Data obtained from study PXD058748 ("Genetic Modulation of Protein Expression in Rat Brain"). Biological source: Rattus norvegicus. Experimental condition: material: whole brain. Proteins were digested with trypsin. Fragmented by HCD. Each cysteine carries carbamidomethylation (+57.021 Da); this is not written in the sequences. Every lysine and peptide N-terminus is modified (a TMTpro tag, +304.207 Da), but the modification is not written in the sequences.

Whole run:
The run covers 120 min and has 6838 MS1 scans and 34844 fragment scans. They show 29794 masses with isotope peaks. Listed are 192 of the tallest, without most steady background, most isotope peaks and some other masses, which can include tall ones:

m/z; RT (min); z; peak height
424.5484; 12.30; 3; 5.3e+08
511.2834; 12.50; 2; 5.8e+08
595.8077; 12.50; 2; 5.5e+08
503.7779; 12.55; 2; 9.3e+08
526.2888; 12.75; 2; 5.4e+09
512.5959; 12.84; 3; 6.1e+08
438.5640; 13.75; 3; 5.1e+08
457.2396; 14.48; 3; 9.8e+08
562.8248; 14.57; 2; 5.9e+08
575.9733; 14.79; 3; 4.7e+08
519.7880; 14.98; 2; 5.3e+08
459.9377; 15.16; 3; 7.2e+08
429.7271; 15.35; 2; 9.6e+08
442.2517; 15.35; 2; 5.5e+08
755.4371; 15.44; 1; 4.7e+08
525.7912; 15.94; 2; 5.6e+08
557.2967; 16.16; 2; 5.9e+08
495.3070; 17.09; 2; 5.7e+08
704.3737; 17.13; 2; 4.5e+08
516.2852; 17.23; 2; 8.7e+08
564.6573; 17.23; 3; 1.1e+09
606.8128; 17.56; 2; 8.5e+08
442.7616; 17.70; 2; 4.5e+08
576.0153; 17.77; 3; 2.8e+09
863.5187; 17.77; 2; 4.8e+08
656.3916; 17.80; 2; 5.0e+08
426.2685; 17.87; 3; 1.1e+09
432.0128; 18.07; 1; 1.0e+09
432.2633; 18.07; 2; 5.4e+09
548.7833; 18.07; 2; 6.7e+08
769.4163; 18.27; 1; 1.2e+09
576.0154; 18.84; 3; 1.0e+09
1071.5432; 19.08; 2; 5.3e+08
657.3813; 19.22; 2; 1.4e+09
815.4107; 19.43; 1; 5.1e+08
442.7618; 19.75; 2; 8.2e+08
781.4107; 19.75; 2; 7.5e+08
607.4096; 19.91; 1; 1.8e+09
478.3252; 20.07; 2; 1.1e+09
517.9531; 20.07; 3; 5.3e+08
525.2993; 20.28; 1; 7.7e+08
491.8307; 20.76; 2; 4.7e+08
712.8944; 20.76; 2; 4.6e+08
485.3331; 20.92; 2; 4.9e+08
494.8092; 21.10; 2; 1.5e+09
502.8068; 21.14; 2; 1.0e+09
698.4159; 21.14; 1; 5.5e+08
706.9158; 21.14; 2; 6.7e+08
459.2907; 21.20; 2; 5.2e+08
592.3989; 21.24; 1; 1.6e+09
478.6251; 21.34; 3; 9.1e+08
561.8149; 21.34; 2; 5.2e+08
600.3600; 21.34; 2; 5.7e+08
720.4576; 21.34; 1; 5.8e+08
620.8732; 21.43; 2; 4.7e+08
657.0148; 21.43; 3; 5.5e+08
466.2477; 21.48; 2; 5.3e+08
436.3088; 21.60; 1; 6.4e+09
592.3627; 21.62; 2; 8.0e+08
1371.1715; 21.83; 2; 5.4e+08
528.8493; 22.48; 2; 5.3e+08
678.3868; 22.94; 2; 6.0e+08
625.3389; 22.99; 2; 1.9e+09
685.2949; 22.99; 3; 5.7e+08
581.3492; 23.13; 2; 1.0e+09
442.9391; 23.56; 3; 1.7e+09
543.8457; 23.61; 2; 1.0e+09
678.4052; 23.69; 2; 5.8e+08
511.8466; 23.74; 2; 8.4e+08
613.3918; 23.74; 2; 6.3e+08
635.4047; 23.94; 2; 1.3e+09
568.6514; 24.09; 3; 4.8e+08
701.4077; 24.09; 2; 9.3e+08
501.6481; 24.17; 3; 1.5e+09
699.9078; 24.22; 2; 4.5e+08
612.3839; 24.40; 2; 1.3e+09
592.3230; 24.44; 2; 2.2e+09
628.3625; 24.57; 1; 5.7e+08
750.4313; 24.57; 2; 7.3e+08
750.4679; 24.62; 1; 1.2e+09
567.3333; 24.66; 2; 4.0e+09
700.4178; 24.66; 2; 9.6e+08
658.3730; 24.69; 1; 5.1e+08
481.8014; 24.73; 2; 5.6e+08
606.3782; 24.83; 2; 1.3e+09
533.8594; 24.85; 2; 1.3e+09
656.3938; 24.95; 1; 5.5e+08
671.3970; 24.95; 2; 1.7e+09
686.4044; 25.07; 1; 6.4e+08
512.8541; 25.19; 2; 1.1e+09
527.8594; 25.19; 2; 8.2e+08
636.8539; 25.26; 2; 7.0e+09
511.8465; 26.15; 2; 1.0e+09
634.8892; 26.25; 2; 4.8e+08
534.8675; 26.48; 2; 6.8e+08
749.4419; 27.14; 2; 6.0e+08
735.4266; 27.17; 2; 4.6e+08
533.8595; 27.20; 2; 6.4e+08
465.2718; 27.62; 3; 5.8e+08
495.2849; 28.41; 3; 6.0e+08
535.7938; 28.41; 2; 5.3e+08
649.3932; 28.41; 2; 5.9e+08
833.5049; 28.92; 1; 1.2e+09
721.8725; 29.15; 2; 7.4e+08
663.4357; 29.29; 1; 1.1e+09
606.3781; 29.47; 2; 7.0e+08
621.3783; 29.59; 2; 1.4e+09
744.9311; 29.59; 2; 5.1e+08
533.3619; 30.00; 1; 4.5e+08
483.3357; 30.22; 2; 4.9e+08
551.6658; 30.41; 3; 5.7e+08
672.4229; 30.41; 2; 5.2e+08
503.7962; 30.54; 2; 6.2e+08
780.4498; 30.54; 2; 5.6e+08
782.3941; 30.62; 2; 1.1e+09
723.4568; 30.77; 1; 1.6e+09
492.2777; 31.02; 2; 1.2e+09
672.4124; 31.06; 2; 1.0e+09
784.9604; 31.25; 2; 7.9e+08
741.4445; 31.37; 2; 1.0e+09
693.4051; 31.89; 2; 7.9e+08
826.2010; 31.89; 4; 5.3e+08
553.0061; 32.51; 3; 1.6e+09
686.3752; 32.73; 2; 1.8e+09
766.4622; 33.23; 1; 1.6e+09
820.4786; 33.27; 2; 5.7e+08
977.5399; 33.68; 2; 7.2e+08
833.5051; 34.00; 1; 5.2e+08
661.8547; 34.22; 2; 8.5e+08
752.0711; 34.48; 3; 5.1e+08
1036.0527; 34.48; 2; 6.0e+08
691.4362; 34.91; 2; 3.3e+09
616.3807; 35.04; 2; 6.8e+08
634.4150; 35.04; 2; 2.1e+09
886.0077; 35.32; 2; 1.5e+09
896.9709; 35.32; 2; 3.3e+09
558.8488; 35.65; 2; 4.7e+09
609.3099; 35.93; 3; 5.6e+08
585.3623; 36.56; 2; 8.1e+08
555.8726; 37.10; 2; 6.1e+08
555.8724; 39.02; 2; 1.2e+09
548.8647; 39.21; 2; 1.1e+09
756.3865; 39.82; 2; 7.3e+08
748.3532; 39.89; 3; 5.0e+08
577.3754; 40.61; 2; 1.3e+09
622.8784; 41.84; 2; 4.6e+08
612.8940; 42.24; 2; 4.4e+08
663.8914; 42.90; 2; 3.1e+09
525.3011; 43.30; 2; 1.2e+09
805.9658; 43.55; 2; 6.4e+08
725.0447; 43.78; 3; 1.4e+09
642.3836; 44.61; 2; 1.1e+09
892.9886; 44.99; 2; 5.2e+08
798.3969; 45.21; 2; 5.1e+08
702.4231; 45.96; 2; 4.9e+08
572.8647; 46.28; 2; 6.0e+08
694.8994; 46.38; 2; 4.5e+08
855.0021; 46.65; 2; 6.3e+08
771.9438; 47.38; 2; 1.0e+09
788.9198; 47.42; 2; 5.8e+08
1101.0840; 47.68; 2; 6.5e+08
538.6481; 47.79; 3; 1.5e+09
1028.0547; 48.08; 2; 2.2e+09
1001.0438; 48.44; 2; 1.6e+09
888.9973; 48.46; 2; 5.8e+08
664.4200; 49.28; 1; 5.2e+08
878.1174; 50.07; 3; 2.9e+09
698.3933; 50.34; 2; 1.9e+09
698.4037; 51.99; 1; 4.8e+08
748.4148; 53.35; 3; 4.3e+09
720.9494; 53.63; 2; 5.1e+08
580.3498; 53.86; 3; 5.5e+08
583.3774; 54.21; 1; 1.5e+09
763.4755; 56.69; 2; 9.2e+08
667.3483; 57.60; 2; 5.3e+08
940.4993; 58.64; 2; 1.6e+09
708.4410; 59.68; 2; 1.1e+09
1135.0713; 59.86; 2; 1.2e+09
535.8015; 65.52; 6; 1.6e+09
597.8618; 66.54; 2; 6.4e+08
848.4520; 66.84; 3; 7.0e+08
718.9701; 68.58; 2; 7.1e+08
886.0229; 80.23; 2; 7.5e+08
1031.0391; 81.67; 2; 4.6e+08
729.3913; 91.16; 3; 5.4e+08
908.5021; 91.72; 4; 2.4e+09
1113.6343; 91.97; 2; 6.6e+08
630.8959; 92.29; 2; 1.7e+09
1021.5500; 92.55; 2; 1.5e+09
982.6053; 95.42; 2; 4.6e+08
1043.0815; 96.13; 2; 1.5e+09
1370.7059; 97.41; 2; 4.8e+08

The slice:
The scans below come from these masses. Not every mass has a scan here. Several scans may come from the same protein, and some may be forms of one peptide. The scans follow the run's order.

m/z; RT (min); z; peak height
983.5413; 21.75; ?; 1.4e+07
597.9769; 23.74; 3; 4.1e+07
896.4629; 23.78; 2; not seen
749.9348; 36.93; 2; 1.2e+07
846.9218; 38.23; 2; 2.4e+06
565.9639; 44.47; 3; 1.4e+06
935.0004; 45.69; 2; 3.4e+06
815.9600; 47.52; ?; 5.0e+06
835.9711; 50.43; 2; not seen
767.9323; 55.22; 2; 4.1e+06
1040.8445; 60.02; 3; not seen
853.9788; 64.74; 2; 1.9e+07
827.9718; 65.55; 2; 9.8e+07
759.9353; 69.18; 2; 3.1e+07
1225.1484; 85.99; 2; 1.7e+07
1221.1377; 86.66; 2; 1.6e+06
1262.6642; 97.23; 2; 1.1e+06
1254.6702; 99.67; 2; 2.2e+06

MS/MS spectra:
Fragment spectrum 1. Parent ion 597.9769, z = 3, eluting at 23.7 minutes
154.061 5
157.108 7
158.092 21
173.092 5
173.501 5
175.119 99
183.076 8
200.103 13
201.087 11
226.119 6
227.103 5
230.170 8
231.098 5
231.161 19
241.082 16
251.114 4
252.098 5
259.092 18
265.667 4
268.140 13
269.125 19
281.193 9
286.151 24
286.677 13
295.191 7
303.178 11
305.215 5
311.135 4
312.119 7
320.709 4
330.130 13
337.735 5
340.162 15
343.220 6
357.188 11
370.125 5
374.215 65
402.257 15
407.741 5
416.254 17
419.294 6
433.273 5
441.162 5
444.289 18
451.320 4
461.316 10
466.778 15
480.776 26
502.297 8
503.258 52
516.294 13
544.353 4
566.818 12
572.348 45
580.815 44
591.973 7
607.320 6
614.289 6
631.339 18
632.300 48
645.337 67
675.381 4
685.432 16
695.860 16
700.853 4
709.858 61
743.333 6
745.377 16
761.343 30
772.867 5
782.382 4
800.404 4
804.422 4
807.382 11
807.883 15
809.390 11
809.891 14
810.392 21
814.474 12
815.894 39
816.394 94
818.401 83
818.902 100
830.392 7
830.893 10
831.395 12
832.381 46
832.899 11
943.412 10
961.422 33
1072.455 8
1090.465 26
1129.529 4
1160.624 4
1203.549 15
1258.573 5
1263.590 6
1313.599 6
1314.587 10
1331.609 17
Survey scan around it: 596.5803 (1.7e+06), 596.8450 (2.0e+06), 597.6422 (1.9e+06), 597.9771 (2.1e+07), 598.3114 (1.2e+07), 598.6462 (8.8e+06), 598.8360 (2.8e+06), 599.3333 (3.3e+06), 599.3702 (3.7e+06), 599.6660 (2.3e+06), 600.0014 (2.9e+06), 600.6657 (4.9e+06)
Best hit: RQLEEAEEEAQR (0.99)
Protein: Myosin-9 (Myh9, Q62812)
Interpreted peaks: 175.12 y1, 645.34 b8^2, 374.22 y3, 709.86 b9^2, 503.26 y4, 632.30 y5, 832.38 y7, 572.35 b2-NH3, 580.82 b7^2, 961.42 y8, 761.34 y6, 480.78 b5^2, 1090.47 y9, 286.15 y2-NH3, 158.09 y1-NH3, 231.16 b1^2, 259.09 internal-EE, 416.25 b4^2, 1331.61 y11, 241.08 internal-EE-H2O, 745.38 b10^2, 685.43 b3-NH3, 1203.55 y10, 200.10 internal-AQ, 330.13 internal-EEA, 516.29 b6^2, 286.68 b2-NH3^2, 814.47 b4-NH3, 303.18 y2, 357.19 y3-NH3, 201.09 internal-EA, 943.41 y8-H2O, 1314.59 y11-NH3, 461.32 b1, 1072.46 y9-H2O, 183.08 internal-EA-H2O, 591.97 p-H2O^3, 312.12 internal-EEA-H2O, 295.19 b2^2, 157.11 y1-H2O, 743.33 y6-H2O, 343.22 b3-NH3^2, 614.29 y5-H2O, 1313.60 y11-H2O, 407.74 b4-NH3^2, 305.22 tag ion, 173.09 internal-EA-CO, 231.10 internal-EE-CO, 1160.62 b7, 700.85 b9-H2O^2, 800.40 b11-H2O^2

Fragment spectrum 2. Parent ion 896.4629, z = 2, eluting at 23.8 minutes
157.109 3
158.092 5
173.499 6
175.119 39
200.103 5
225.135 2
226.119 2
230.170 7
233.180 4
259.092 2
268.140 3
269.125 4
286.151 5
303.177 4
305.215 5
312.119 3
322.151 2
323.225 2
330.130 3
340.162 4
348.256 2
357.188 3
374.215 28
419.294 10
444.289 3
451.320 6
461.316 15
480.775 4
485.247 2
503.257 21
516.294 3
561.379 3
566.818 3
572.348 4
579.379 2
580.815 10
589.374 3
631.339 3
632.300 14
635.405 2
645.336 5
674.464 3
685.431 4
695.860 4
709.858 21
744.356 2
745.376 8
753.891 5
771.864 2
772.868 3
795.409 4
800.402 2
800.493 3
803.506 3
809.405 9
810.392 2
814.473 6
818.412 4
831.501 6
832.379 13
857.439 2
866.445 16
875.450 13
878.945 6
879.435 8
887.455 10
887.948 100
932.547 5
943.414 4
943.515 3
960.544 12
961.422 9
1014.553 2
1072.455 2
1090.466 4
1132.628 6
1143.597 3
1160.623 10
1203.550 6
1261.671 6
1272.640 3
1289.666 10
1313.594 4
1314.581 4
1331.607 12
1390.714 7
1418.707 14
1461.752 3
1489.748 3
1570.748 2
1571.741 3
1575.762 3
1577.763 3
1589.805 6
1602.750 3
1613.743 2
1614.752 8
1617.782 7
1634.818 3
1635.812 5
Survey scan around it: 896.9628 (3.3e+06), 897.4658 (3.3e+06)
Same neutral mass as scan 1, in a different charge state and at about the same time. The peaks in common include that scan's y3, y4, y5, y7, y8, y9, y10 and y11.
Best hit: RQLEEAEEEAQR (0.99)
Protein: Myosin-9 (Myh9, Q62812)
Interpreted peaks: 887.95 p-NH3^2, 175.12 y1, 374.22 y3, 709.86 b9^2, 503.26 y4, 461.32 b1, 632.30 y5, 1418.71 b9, 832.38 y7, 960.54 b5, 1331.61 y11, 1289.67 b8, 1160.62 b7, 887.46 p-H2O^2, 580.82 b7^2, 809.41 b11^2, 961.42 y8, 745.38 b10^2, 1390.71 a9, 814.47 b4-NH3, 831.50 b4, 1261.67 a8, 1203.55 y10, 1132.63 a7, 645.34 b8^2, 286.15 y2-NH3, 305.22 tag ion, 932.55 a5, 158.09 y1-NH3, 200.10 internal-AQ, 1314.58 y11-NH3, 303.18 y2, 685.43 b3-NH3, 1090.47 y9, 1313.59 y11-H2O, 572.35 b2-NH3, 943.41 y8-H2O, 1143.60 b7-NH3, 803.51 a4, 1461.75 a10, 561.38 a2, 357.19 y3-NH3, 943.52 b5-NH3, 674.46 a3, 157.11 y1-H2O, 516.29 b6^2, 1489.75 b10, 330.13 internal-EEA, 312.12 internal-EEA-H2O, 589.37 b2, 1272.64 b8-NH3, 800.40 b11-H2O^2, 485.25 y4-H2O, 1014.55 b6-NH3, 259.09 internal-EE, 1072.46 y9-H2O

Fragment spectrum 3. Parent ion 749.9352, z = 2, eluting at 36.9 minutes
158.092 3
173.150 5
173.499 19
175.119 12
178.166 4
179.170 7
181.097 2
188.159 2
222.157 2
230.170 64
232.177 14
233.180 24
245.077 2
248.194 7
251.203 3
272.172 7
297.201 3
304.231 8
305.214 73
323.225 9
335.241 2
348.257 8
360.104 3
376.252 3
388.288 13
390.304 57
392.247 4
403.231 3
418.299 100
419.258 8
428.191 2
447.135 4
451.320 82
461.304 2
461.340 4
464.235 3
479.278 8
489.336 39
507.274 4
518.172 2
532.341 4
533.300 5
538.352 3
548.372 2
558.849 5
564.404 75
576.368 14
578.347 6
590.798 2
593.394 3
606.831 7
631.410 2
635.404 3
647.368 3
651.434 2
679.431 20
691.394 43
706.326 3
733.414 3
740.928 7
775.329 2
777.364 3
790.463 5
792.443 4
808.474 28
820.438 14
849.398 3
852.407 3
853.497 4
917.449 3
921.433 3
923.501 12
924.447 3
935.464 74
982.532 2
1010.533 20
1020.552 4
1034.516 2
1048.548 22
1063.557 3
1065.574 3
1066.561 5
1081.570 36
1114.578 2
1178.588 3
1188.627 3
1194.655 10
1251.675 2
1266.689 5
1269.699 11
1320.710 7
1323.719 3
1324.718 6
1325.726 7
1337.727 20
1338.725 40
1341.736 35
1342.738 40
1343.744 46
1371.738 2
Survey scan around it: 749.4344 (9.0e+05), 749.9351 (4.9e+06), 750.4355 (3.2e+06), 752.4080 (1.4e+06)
Best hit: IASDEDLK (0.99)
Protein: Sorting nexin (Snx32, F1LU14)
Interpreted peaks: 418.30 b1, 451.32 y1, 564.40 y2, 935.46 b6, 305.21 tag ion, 390.30 a1, 691.39 b4, 489.34 b2, 1081.57 y7, 808.47 y4, 1048.55 b7, 1010.53 y6, 679.43 y3, 820.44 b5, 576.37 b3, 923.50 y5, 740.93 p-H2O^2, 790.46 y4-H2O, 447.14 internal-SDED, 792.44 a5, 1020.55 a7, 461.34 a2, 360.10 internal-DED, 1063.56 y7-H2O, 917.45 b6-H2O, 548.37 a3, 245.08 internal-DE

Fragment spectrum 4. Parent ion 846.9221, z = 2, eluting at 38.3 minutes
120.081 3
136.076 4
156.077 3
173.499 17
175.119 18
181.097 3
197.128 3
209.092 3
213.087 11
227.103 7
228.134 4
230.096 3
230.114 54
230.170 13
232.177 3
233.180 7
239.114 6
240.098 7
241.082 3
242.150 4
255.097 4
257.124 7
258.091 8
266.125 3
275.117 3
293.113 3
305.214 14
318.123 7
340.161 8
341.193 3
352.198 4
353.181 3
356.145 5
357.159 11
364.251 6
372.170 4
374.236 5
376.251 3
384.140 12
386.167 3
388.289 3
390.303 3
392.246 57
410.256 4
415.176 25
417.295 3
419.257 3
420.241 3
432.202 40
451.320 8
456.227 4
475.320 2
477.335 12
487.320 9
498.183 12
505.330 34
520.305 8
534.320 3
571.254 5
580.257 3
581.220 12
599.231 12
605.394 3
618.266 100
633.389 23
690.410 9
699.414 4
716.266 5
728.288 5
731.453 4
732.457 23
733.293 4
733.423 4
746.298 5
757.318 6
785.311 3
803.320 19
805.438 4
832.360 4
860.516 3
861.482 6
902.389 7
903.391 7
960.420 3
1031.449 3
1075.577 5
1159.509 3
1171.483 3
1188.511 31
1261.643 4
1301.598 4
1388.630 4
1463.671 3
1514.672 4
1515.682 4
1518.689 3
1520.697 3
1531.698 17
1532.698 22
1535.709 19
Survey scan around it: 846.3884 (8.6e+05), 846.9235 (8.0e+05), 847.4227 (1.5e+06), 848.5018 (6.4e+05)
Best hit: SIPMQVDGEPCR (0.99)
Protein: Diacylglycerol kinase iota (Dgki, F1MAB7)
Interpreted peaks: 618.27 y5, 392.25 b1, 432.20 y3, 505.33 b2, 1188.51 y10, 415.18 y3-NH3, 175.12 y1, 305.21 tag ion, 477.34 a2, 357.16 internal-PMQ, 487.32 b2-H2O, 258.09 internal-PC, 227.10 internal-EP, 318.12 y2-NH3, 364.25 a1, 861.48 b5, 571.25 internal-PMQVD, 1075.58 b7, 716.27 y6-NH3, 733.42 b4, 228.13 internal-QV, 733.29 y6, 1301.60 y11, 456.23 internal-PMQV, 832.36 y7, 1261.64 b9, 230.10 internal-PC-CO, 1171.48 y10-NH3, 960.42 y8, 209.09 internal-EP-H2O

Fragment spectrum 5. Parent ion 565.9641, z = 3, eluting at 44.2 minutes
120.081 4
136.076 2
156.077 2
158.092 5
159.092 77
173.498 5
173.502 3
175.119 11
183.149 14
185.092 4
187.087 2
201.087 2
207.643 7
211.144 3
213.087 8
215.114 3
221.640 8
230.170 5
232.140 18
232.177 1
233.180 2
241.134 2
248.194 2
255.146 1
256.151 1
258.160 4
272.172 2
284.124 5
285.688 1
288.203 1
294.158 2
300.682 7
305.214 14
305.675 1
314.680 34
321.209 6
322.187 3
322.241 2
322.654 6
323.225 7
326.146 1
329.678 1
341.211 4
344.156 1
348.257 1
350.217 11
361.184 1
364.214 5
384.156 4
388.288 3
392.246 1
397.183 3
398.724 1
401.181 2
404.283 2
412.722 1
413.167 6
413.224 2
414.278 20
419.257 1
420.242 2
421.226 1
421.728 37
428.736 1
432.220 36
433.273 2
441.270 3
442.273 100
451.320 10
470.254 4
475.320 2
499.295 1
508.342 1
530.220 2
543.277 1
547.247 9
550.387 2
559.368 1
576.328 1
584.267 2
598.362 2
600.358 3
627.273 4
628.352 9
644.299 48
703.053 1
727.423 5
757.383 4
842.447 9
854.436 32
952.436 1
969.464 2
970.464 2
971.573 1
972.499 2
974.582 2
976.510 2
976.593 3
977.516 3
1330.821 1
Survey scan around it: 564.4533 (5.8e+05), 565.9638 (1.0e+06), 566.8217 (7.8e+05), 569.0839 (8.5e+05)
Best hit: HWVDPLPDAEGR (0.99)
Protein: ATP-dependent RNA helicase DHX8 (Dhx8, A6HJF0)
Interpreted peaks: 442.27 b1, 159.09 imm W, 644.30 y6, 421.73 b4^2, 432.22 y4, 314.68 b2^2, 854.44 y8, 414.28 a1, 232.14 y2, 305.21 tag ion, 183.15 internal-PL-CO, 175.12 y1, 628.35 b2, 842.45 b4, 547.25 y5, 213.09 internal-DP, 221.64 b1^2, 413.17 internal-PDAE, 322.65 y6^2, 364.21 b3^2, 284.12 internal-PDA, 158.09 y1-NH3, 727.42 b3, 185.09 internal-DP-CO, 757.38 y7, 627.27 y6-NH3, 470.25 b5^2, 215.11 y2-NH3, 211.14 internal-PL, 600.36 a2, 530.22 y5-NH3, 201.09 internal-AE, 969.46 y9, 401.18 internal-WVD, 361.18 y3, 412.72 b4-H2O^2, 952.44 y9-NH3, 305.68 b2-H2O^2, 344.16 y3-NH3

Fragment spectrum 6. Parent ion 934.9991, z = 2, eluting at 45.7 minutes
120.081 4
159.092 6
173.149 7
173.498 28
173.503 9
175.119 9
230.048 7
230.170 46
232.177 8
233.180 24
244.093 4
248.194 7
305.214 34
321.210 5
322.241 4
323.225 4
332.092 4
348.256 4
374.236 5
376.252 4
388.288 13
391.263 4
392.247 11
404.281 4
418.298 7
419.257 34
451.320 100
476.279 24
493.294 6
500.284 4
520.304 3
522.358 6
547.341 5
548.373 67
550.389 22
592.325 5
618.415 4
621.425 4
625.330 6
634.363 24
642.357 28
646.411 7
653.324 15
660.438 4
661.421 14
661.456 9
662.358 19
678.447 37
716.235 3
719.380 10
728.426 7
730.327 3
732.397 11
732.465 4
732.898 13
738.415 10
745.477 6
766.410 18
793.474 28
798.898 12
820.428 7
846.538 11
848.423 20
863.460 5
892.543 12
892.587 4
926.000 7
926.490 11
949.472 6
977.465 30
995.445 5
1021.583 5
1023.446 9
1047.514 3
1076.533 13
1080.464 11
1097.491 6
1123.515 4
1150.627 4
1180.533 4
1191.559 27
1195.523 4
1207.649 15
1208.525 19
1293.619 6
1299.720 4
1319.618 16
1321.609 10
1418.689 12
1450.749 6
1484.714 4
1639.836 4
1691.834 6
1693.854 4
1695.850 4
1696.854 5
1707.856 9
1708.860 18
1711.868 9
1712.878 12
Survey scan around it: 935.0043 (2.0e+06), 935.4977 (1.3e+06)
Best hit: NGWGEEVDQVK (0.99)
Protein: Trinucleotide repeat containing adaptor 6B (Tnrc6b, A0A0G2K6R0)
Interpreted peaks: 451.32 y1, 678.45 y3, 419.26 b1, 305.21 tag ion, 977.47 b6, 793.47 y4, 1191.56 b8, 476.28 b2, 634.36 a3, 550.39 y2, 848.42 b5, 662.36 b3, 1319.62 b9, 1207.65 y8, 661.42 y3-NH3, 1076.53 b7, 1418.69 b10, 892.54 y5, 926.49 p-NH3^2, 719.38 b4, 820.43 a5, 926.00 p-H2O^2, 949.47 a6, 159.09 imm W, 1450.75 y10, 1021.58 y6, 244.09 internal-DQ, 391.26 a1, 660.44 y3-H2O, 1150.63 y7

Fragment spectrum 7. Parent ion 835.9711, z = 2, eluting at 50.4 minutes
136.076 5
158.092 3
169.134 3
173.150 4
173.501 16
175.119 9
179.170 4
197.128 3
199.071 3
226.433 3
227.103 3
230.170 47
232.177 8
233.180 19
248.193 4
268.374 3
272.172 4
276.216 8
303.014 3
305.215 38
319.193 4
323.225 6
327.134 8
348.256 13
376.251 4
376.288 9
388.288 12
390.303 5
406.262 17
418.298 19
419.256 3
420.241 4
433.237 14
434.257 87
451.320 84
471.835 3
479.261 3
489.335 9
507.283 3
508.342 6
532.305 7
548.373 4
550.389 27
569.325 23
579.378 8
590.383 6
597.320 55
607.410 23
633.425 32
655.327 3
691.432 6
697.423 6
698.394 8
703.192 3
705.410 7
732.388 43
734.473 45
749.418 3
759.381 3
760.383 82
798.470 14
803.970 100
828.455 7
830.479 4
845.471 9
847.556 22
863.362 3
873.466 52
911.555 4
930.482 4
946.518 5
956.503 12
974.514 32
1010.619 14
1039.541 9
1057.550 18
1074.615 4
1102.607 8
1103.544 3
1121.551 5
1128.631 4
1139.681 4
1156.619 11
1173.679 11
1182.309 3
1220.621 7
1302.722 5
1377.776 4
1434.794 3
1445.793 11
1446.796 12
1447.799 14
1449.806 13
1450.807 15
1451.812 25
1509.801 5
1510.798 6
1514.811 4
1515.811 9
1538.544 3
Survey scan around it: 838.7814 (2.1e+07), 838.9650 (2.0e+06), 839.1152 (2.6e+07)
Best hit: EYYITM[+15.9949]VK (0.99)
Protein: A-type potassium channel modulatory protein DPP6 (Dpp6, P46101) (or a close relative)
Interpreted peaks: 803.97 p-CH4SO^2, 434.26 b1, 451.32 y1, 760.38 b3, 597.32 b2, 873.47 b4, 734.47 y4-CH4SO, 732.39 a3, 305.22 tag ion, 974.51 b5, 633.43 y3-CH4SO, 550.39 y2, 569.33 a2, 847.56 y5-CH4SO, 1057.55 b6-CH4SO, 406.26 a1, 1010.62 y6-CH4SO, 798.47 y4, 956.50 b5-H2O, 1156.62 b7-CH4SO, 1173.68 y7-CH4SO, 845.47 a4, 327.13 internal-YY, 1220.62 b7, 697.42 y3, 946.52 a5, 136.08 imm Y, 1121.55 b6, 911.56 y5, 1074.62 y6, 1103.54 b6-H2O

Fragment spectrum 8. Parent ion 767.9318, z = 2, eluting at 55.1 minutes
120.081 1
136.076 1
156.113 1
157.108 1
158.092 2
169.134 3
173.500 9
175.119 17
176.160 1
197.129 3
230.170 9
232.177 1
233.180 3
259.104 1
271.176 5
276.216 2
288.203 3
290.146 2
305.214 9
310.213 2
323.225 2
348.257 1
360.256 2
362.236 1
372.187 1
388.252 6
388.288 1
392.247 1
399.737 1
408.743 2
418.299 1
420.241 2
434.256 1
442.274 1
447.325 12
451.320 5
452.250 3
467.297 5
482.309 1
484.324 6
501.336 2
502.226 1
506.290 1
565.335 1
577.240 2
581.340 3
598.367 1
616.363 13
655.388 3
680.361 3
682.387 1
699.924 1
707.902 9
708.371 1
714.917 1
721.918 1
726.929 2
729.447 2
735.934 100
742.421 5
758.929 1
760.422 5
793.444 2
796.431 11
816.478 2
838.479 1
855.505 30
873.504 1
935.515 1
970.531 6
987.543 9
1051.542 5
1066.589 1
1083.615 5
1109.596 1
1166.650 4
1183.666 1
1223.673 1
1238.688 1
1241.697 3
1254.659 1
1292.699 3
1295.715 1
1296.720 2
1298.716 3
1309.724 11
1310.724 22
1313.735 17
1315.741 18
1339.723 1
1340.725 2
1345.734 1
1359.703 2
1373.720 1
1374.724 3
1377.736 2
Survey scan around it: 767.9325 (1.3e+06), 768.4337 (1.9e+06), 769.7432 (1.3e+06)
Best hit: M[+15.9949]IDLSGNPVLR (0.99)
Protein: CDP-diacylglycerol--inositol 3-phosphatidyltransferase (Cdipt, P70500)
Interpreted peaks: 735.93 p-CH4SO^2, 855.51 y8, 175.12 y1, 616.36 b3-CH4SO, 987.54 b7-CH4SO, 305.21 tag ion, 970.53 y9, 484.32 y4, 467.30 y4-NH3, 1051.54 b7, 271.18 y2-NH3, 742.42 y7, 1083.62 y10, 581.34 y5-NH3, 655.39 y6, 288.20 y2, 680.36 b3, 452.25 b1, 501.34 b2-CH4SO, 729.45 b4-CH4SO, 158.09 y1-NH3, 816.48 b5-CH4SO, 793.44 b4, 310.21 internal-PVL, 565.34 b2, 873.50 b6-CH4SO, 259.10 internal-SGN, 758.93 p-H2O^2, 1066.59 y10-NH3, 1183.67 b9-CH4SO, 157.11 y1-H2O, 372.19 internal-LSGN, 838.48 y8-NH3, 598.37 y5

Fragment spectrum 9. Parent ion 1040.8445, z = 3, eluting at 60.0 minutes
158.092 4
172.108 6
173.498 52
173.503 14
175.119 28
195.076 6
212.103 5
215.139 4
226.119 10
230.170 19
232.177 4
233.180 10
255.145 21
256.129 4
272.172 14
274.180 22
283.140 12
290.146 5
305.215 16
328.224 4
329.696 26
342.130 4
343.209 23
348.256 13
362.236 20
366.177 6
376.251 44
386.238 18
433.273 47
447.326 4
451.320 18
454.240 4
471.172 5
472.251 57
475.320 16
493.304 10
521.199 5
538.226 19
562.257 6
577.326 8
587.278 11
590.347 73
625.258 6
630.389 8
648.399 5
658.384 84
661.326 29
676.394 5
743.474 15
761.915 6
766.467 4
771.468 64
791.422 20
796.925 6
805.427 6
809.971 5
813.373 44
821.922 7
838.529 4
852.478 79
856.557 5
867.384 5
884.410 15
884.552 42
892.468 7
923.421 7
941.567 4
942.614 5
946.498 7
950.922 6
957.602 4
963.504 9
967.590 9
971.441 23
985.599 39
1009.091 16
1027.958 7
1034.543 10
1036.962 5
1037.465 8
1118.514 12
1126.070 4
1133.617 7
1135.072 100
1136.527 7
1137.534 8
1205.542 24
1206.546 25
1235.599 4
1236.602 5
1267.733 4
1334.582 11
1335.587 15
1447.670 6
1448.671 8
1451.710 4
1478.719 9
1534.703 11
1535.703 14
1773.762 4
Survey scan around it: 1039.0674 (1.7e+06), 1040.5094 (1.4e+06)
Best hit: AGPQLLTPGQM[+15.9949]GDSLESFSAPEDEAPR (0.99)
Protein: Phosphatase and actin regulator 2 (Phactr2, P62025)
Interpreted peaks: 658.38 b4, 771.47 b5, 472.25 y4, 433.27 b2, 376.25 b1, 813.37 y7, 884.55 b6, 985.60 b7, 175.12 y1, 1206.55 y11+i, 1205.54 y11, 343.21 y3, 971.44 y9, 255.15 y2-NH3, 305.22 tag ion, 743.47 a5, 884.41 y8, 1335.59 y12+i, 272.17 y2, 1535.70 y14+i, 348.26 a1, 283.14 internal-GPQ, 1118.51 y10, 587.28 y5, 1334.58 y12, 1534.70 y14, 226.12 internal-PQ, 967.59 b7-H2O, 630.39 a4, 1448.67 y13+i, 1447.67 y13, 172.11 y3^2, 856.56 a6, 471.17 internal-PEDE, 867.38 y8-NH3, 454.24 y4-H2O, 158.09 y1-NH3, 1267.73 b10, 215.14 internal-LT, 957.60 a7, 328.22 internal-LLT, 256.13 internal-TPG, 342.13 internal-PED

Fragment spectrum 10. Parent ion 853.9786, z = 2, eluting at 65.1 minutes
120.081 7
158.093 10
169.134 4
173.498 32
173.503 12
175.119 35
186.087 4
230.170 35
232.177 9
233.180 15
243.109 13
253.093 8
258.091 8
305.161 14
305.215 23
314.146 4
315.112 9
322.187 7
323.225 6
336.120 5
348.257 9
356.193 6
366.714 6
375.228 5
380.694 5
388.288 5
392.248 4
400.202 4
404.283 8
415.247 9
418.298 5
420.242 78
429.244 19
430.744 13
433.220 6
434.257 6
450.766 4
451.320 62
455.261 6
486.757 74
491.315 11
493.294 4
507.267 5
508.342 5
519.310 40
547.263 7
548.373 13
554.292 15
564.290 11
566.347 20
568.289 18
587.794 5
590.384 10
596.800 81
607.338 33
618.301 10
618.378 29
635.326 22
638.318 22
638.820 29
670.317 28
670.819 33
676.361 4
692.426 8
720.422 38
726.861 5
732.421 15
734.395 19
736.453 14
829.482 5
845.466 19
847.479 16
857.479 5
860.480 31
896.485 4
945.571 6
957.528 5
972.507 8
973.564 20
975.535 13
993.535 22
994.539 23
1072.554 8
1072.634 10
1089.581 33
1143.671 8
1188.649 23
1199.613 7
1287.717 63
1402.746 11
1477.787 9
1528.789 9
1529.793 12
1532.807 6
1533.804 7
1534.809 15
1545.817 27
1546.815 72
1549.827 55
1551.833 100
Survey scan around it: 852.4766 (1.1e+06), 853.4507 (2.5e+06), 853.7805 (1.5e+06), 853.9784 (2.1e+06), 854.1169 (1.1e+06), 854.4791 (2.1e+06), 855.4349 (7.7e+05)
Best hit: DVVNQLVAGGQFR (0.99)
Protein: Synaptophysin (Syp, P07825)
Interpreted peaks: 420.24 b1, 1287.72 y12, 519.31 b2, 175.12 y1, 1089.58 y10, 860.48 b5, 618.38 b3, 1188.65 y11, 305.22 tag ion, 635.33 y6, 973.56 b6, 845.47 p-NH3^2, 734.40 y7, 847.48 y8, 732.42 b4, 305.16 y2-NH3, 243.11 internal-GGQ, 975.54 y9, 564.29 y5, 491.32 a2, 590.38 a3, 618.30 y6-NH3, 158.09 y1-NH3, 1072.63 b7, 1072.55 y10-NH3, 1143.67 b8, 547.26 y5-NH3, 120.08 imm F, 322.19 y2, 455.26 internal-VNQL, 433.22 y3-NH3, 945.57 a6, 356.19 internal-NQL, 507.27 y4, 392.25 a1, 314.15 internal-AGGQ, 186.09 internal-AGG

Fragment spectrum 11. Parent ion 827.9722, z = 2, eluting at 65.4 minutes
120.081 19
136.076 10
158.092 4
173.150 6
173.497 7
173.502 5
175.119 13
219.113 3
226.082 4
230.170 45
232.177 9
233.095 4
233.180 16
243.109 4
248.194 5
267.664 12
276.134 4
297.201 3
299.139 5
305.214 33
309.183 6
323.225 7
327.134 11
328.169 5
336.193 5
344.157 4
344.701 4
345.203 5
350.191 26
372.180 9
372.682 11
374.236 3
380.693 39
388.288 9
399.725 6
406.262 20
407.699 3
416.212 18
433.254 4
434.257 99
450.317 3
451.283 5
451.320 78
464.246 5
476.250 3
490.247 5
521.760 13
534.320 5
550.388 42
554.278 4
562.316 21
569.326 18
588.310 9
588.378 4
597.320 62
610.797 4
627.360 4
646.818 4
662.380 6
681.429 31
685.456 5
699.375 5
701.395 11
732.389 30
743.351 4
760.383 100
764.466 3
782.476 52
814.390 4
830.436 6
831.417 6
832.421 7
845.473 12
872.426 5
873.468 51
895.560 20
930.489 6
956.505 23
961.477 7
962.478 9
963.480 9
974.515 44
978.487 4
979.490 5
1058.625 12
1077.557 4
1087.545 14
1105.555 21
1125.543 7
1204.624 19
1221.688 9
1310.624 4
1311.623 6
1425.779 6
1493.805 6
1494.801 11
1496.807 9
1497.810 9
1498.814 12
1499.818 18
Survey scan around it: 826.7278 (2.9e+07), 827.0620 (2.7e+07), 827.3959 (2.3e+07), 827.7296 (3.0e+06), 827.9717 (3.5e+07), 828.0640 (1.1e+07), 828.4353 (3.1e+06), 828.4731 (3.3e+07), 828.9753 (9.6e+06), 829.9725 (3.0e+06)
Against scan 7, this peptide measures about 16.00 Da lighter. Recurring here: scan 7's b1, b2, b3, b4, b5, y1 and y2. Moved by the same mass: scan 7's b6 to 1105.56, b7 to 1204.62, y3 to 681.43, y4 to 782.48, y5 to 895.56.
Best hit: EYYITMVK (0.99)
Protein: A-type potassium channel modulatory protein DPP6 (Dpp6, P46101) (or a close relative)
Interpreted peaks: 760.38 b3, 434.26 b1, 451.32 y1, 597.32 b2, 782.48 y4, 873.47 b4, 974.52 b5, 550.39 y2, 305.21 tag ion, 681.43 y3, 732.39 a3, 956.51 b5-H2O, 1105.56 b6, 406.26 a1, 895.56 y5, 1204.62 b7, 569.33 a2, 1087.55 b6-H2O, 845.47 a4, 1058.63 y6, 327.13 internal-YY, 136.08 imm Y, 1221.69 y7, 299.14 internal-YY-CO, 233.10 internal-TM, 1077.56 a6, 764.47 y4-H2O

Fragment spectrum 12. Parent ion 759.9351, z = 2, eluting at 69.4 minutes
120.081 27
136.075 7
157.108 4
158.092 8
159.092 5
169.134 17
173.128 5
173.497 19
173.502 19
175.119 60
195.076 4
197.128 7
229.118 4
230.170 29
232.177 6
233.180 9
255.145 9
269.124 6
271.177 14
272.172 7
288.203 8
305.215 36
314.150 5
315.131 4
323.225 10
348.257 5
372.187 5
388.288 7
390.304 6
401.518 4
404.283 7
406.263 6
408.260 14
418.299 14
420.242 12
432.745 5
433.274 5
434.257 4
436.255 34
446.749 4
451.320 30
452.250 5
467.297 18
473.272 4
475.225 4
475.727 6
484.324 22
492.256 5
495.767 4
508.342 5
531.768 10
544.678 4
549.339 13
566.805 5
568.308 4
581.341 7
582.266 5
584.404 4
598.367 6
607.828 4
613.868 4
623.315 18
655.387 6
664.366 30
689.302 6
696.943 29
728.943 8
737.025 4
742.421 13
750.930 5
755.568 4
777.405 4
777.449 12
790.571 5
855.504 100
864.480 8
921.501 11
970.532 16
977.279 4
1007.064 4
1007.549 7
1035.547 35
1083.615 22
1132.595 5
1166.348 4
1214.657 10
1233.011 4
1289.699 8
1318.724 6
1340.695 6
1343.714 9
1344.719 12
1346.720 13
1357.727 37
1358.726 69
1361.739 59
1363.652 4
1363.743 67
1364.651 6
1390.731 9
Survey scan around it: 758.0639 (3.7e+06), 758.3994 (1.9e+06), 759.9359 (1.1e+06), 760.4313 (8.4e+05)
Compared with scan 8, this peptide measures about 15.99 Da lighter. Shared peaks include scan 8's y2, y4, y5, y6, y7, y8, y9 and y10. Shifted by that mass: that scan's b1 to 436.26, b2 to 549.34, b3 to 664.37, b4 to 777.45, b7 to 1035.55.
Best hit: MIDLSGNPVLR (0.99)
Protein: CDP-diacylglycerol--inositol 3-phosphatidyltransferase (Cdipt, P70500)
Interpreted peaks: 855.50 y8, 175.12 y1, 305.22 tag ion, 1035.55 b7, 436.26 b1, 664.37 b3, 484.32 y4, 1083.62 y10, 467.30 y4-NH3, 970.53 y9, 271.18 y2-NH3, 408.26 a1, 549.34 b2, 742.42 y7, 777.45 b4, 921.50 b6, 158.09 y1-NH3, 288.20 y2, 864.48 b5, 581.34 y5-NH3, 1007.55 a7, 655.39 y6, 598.37 y5, 269.12 internal-GNP, 372.19 internal-LSGN, 750.93 p-H2O^2, 1132.60 b8, 157.11 y1-H2O

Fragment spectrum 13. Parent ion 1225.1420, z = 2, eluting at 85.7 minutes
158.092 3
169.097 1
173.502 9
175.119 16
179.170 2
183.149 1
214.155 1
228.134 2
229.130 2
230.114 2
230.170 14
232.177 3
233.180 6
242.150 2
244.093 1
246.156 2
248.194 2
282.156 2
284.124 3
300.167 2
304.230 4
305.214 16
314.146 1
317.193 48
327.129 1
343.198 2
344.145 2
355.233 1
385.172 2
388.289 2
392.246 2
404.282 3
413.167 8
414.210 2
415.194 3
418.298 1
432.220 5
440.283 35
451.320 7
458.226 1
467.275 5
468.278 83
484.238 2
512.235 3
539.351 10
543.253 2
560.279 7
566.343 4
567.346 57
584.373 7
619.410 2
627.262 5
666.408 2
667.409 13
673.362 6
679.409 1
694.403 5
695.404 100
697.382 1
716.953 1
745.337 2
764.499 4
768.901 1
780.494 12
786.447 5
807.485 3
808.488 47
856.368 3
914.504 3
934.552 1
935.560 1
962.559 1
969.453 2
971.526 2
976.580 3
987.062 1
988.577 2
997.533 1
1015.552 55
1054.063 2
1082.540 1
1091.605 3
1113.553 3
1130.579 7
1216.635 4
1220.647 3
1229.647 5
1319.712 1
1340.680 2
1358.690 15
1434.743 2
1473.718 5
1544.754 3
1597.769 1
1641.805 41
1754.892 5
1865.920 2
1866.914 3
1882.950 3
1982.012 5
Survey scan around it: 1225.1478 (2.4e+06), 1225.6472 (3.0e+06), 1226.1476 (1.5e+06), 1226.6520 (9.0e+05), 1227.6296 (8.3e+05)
Best hit: YVQLPADEVDTQLLQDAAR (0.90)
Protein: U6 snRNA-associated Sm-like protein LSm2 (Lsm2, A6KTP7)
Interpreted peaks: 695.40 b3, 468.28 b1, 567.35 b2, 1015.55 y9, 317.19 y3, 808.49 b4, 1641.81 y15, 440.28 a1, 175.12 y1, 305.21 tag ion, 1358.69 y12, 667.41 a3, 780.49 a4, 539.35 a2, 413.17 internal-PADE, 1130.58 y10, 560.28 y5, 673.36 y6, 1754.89 y16, 432.22 y4, 786.45 y7, 1982.01 y18, 1229.65 y11, 1473.72 y13, 627.26 internal-PADEVD, 1216.64 p-NH3^2, 1091.61 b7, 914.50 y8, 1882.95 y17, 284.12 internal-PAD, 512.24 internal-PADEV, 1544.75 y14, 1220.65 b8, 415.19 y4-NH3, 1113.55 y10-NH3, 1866.91 y17-NH3+i, 158.09 y1-NH3, 976.58 b6, 1434.74 b10, 246.16 y2, 228.13 internal-VQ, 343.20 internal-TQL, 1340.68 y12-H2O, 1865.92 y17-NH3, 543.25 y5-NH3, 414.21 y4-H2O, 344.15 internal-DEV, 229.13 y2-NH3, 242.15 internal-QL, 300.17 y3-NH3, 230.11 internal-TQ, 214.16 internal-QL-CO, 1319.71 b9, 997.53 y9-H2O, 355.23 internal-QLL, 169.10 internal-PA, 458.23 internal-DTQL, 244.09 internal-QD

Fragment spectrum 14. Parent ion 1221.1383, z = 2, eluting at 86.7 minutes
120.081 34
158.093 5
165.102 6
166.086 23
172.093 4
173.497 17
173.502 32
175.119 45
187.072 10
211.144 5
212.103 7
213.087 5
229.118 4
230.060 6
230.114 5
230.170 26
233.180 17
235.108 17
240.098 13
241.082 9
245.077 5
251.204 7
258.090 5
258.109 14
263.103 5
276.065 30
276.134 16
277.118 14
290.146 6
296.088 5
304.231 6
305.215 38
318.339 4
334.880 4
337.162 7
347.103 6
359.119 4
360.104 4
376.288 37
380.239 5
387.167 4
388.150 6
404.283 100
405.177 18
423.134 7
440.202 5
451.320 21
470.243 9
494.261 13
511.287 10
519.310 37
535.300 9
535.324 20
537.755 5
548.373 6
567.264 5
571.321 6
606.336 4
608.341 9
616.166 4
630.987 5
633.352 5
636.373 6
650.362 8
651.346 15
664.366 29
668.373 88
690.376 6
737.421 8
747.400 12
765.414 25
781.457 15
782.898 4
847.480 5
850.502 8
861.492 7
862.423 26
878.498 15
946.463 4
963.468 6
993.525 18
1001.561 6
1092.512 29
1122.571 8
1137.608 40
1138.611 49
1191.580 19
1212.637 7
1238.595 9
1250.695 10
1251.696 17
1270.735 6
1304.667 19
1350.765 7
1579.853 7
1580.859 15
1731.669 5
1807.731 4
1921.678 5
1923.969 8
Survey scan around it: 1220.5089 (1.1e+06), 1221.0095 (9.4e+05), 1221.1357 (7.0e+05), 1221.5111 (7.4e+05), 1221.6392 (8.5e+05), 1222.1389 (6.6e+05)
Best hit: VDNGGDTEVLPCVLPPLADR (0.99)
Protein: RCG45278, isoform CRA_a (Jcad, A6K9F8)
Interpreted peaks: 404.28 b1, 668.37 y6, 1138.61 y10+i, 175.12 y1, 1137.61 y10, 305.22 tag ion, 376.29 a1, 519.31 b2, 1092.51 b8, 862.42 b6, 1191.58 b9, 1304.67 b10, 781.46 y7, 651.35 y6-NH3, 494.26 internal-PPLAD, 747.40 b5, 1250.70 y11, 470.24 internal-VLPC, 650.36 y6-H2O, 1579.85 y14, 690.38 b4, 963.47 b7, 571.32 y5, 290.15 y2, 633.35 b3, 158.09 y1-NH3

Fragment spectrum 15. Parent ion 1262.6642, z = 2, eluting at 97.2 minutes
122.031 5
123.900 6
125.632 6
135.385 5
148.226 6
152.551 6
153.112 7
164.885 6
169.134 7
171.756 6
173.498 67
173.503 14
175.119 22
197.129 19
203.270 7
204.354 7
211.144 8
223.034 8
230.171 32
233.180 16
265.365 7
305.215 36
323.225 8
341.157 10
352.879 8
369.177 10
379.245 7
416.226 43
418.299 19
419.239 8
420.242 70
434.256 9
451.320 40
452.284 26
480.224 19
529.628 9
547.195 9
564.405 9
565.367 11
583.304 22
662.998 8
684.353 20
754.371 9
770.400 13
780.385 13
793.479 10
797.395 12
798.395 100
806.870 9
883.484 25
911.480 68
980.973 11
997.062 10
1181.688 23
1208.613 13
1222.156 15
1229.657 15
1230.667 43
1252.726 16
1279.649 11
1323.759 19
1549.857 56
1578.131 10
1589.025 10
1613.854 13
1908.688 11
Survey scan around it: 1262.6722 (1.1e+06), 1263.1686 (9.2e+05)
Best hit: DYTNLPEAAPLLTILDM[+15.9949]SAR (0.90)
Protein: Nucleoredoxin (Nxn, A0A8I6A4C2)
Interpreted peaks: 798.40 b4, 420.24 b1, 911.48 b5, 1549.86 y15-CH4SO, 1230.67 p-CH4SO^2, 416.23 y4-CH4SO, 305.22 tag ion, 883.48 a5, 1181.69 y11-CH4SO, 175.12 y1, 583.30 b2, 684.35 b3, 1323.76 y13-CH4SO, 480.22 y4, 1252.73 y12-CH4SO, 1613.85 y15, 780.39 b4-H2O, 1208.61 b8, 770.40 a4, 1279.65 b9, 369.18 internal-PEAA

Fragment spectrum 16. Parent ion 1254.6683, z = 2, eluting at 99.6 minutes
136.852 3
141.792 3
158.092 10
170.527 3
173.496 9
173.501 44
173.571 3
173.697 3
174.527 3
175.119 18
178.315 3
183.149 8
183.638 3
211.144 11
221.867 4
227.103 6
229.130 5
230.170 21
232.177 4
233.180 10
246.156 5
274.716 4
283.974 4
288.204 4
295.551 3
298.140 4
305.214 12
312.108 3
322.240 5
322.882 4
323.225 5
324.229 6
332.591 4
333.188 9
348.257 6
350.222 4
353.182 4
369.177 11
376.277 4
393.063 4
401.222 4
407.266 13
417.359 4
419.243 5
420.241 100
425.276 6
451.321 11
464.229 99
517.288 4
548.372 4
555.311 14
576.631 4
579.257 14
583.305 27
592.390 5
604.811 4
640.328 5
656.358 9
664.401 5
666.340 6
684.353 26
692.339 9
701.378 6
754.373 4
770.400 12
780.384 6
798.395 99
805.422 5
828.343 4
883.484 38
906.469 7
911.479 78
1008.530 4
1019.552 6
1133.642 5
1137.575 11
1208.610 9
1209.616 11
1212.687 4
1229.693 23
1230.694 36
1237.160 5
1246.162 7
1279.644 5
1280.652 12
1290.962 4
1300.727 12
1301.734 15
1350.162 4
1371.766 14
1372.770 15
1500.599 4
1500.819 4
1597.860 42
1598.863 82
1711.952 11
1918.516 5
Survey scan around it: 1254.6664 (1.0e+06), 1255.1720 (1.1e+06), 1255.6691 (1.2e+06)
Relative to scan 15, the neutral mass is about 15.99 Da lighter. Recurring here: scan 15's b1, b2, b3, b4, b5, b8, b9 and y1. Moved by the same mass: that scan's y4 to 464.23, y15 to 1597.86.
Best hit: DYTNLPEAAPLLTILDMSAR (0.99)
Protein: Nucleoredoxin (Nxn, A0A8I6A4C2)
Interpreted peaks: 420.24 b1, 464.23 y4, 798.40 b4, 911.48 b5, 1597.86 y15, 883.48 a5, 583.31 b2, 684.35 b3, 1229.69 y11, 175.12 y1, 1301.73 y12+i, 1372.77 y13+i, 555.31 a2, 579.26 y5, 1371.77 y13, 1300.73 y12, 770.40 a4, 305.21 tag ion, 211.14 internal-LP, 369.18 internal-PEAA, 1137.58 b7, 1209.62 b8+i, 158.09 y1-NH3, 333.19 y3, 1208.61 b8, 656.36 a3, 692.34 y6, 183.15 internal-LP-CO, 1246.16 p-NH3^2, 906.47 y8, 324.23 internal-PLL, 227.10 internal-PE, 1019.55 y9, 780.38 b4-H2O, 425.28 internal-PLLT, 666.34 b3-H2O, 1279.64 b9, 805.42 y7, 229.13 y2-NH3, 246.16 y2, 298.14 internal-PEA, 1008.53 b6, 1500.82 y14

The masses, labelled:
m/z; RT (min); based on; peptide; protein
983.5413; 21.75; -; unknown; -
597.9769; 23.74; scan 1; RQLEEAEEEAQR; Myh9
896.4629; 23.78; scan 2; RQLEEAEEEAQR; Myh9
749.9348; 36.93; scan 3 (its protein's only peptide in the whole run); IASDEDLK; Snx32 (rests on one peptide)
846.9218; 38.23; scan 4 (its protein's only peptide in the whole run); SIPMQVDGEPCR; Dgki (rests on one peptide)
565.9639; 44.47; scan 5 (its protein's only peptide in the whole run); HWVDPLPDAEGR; Dhx8 (rests on one peptide)
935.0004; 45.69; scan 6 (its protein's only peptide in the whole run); NGWGEEVDQVK; Tnrc6b (rests on one peptide)
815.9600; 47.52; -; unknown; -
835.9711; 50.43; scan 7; EYYITM[+15.9949]VK; Dpp6 (or a close relative)
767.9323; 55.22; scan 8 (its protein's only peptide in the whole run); M[+15.9949]IDLSGNPVLR; Cdipt (rests on one peptide)
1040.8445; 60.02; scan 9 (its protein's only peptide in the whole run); AGPQLLTPGQM[+15.9949]GDSLESFSAPEDEAPR; Phactr2 (rests on one peptide)
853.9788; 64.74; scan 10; DVVNQLVAGGQFR; Syp
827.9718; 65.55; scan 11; EYYITMVK; Dpp6 (or a close relative)
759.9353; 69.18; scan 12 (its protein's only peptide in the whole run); MIDLSGNPVLR; Cdipt (rests on one peptide)
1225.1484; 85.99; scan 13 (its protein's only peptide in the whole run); YVQLPADEVDTQLLQDAAR; Lsm2 (rests on one peptide)
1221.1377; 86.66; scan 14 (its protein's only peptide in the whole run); VDNGGDTEVLPCVLPPLADR; Jcad (rests on one peptide)
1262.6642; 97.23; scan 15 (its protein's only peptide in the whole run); DYTNLPEAAPLLTILDM[+15.9949]SAR; Nxn (rests on one peptide)
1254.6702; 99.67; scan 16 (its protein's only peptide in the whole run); DYTNLPEAAPLLTILDMSAR; Nxn (rests on one peptide)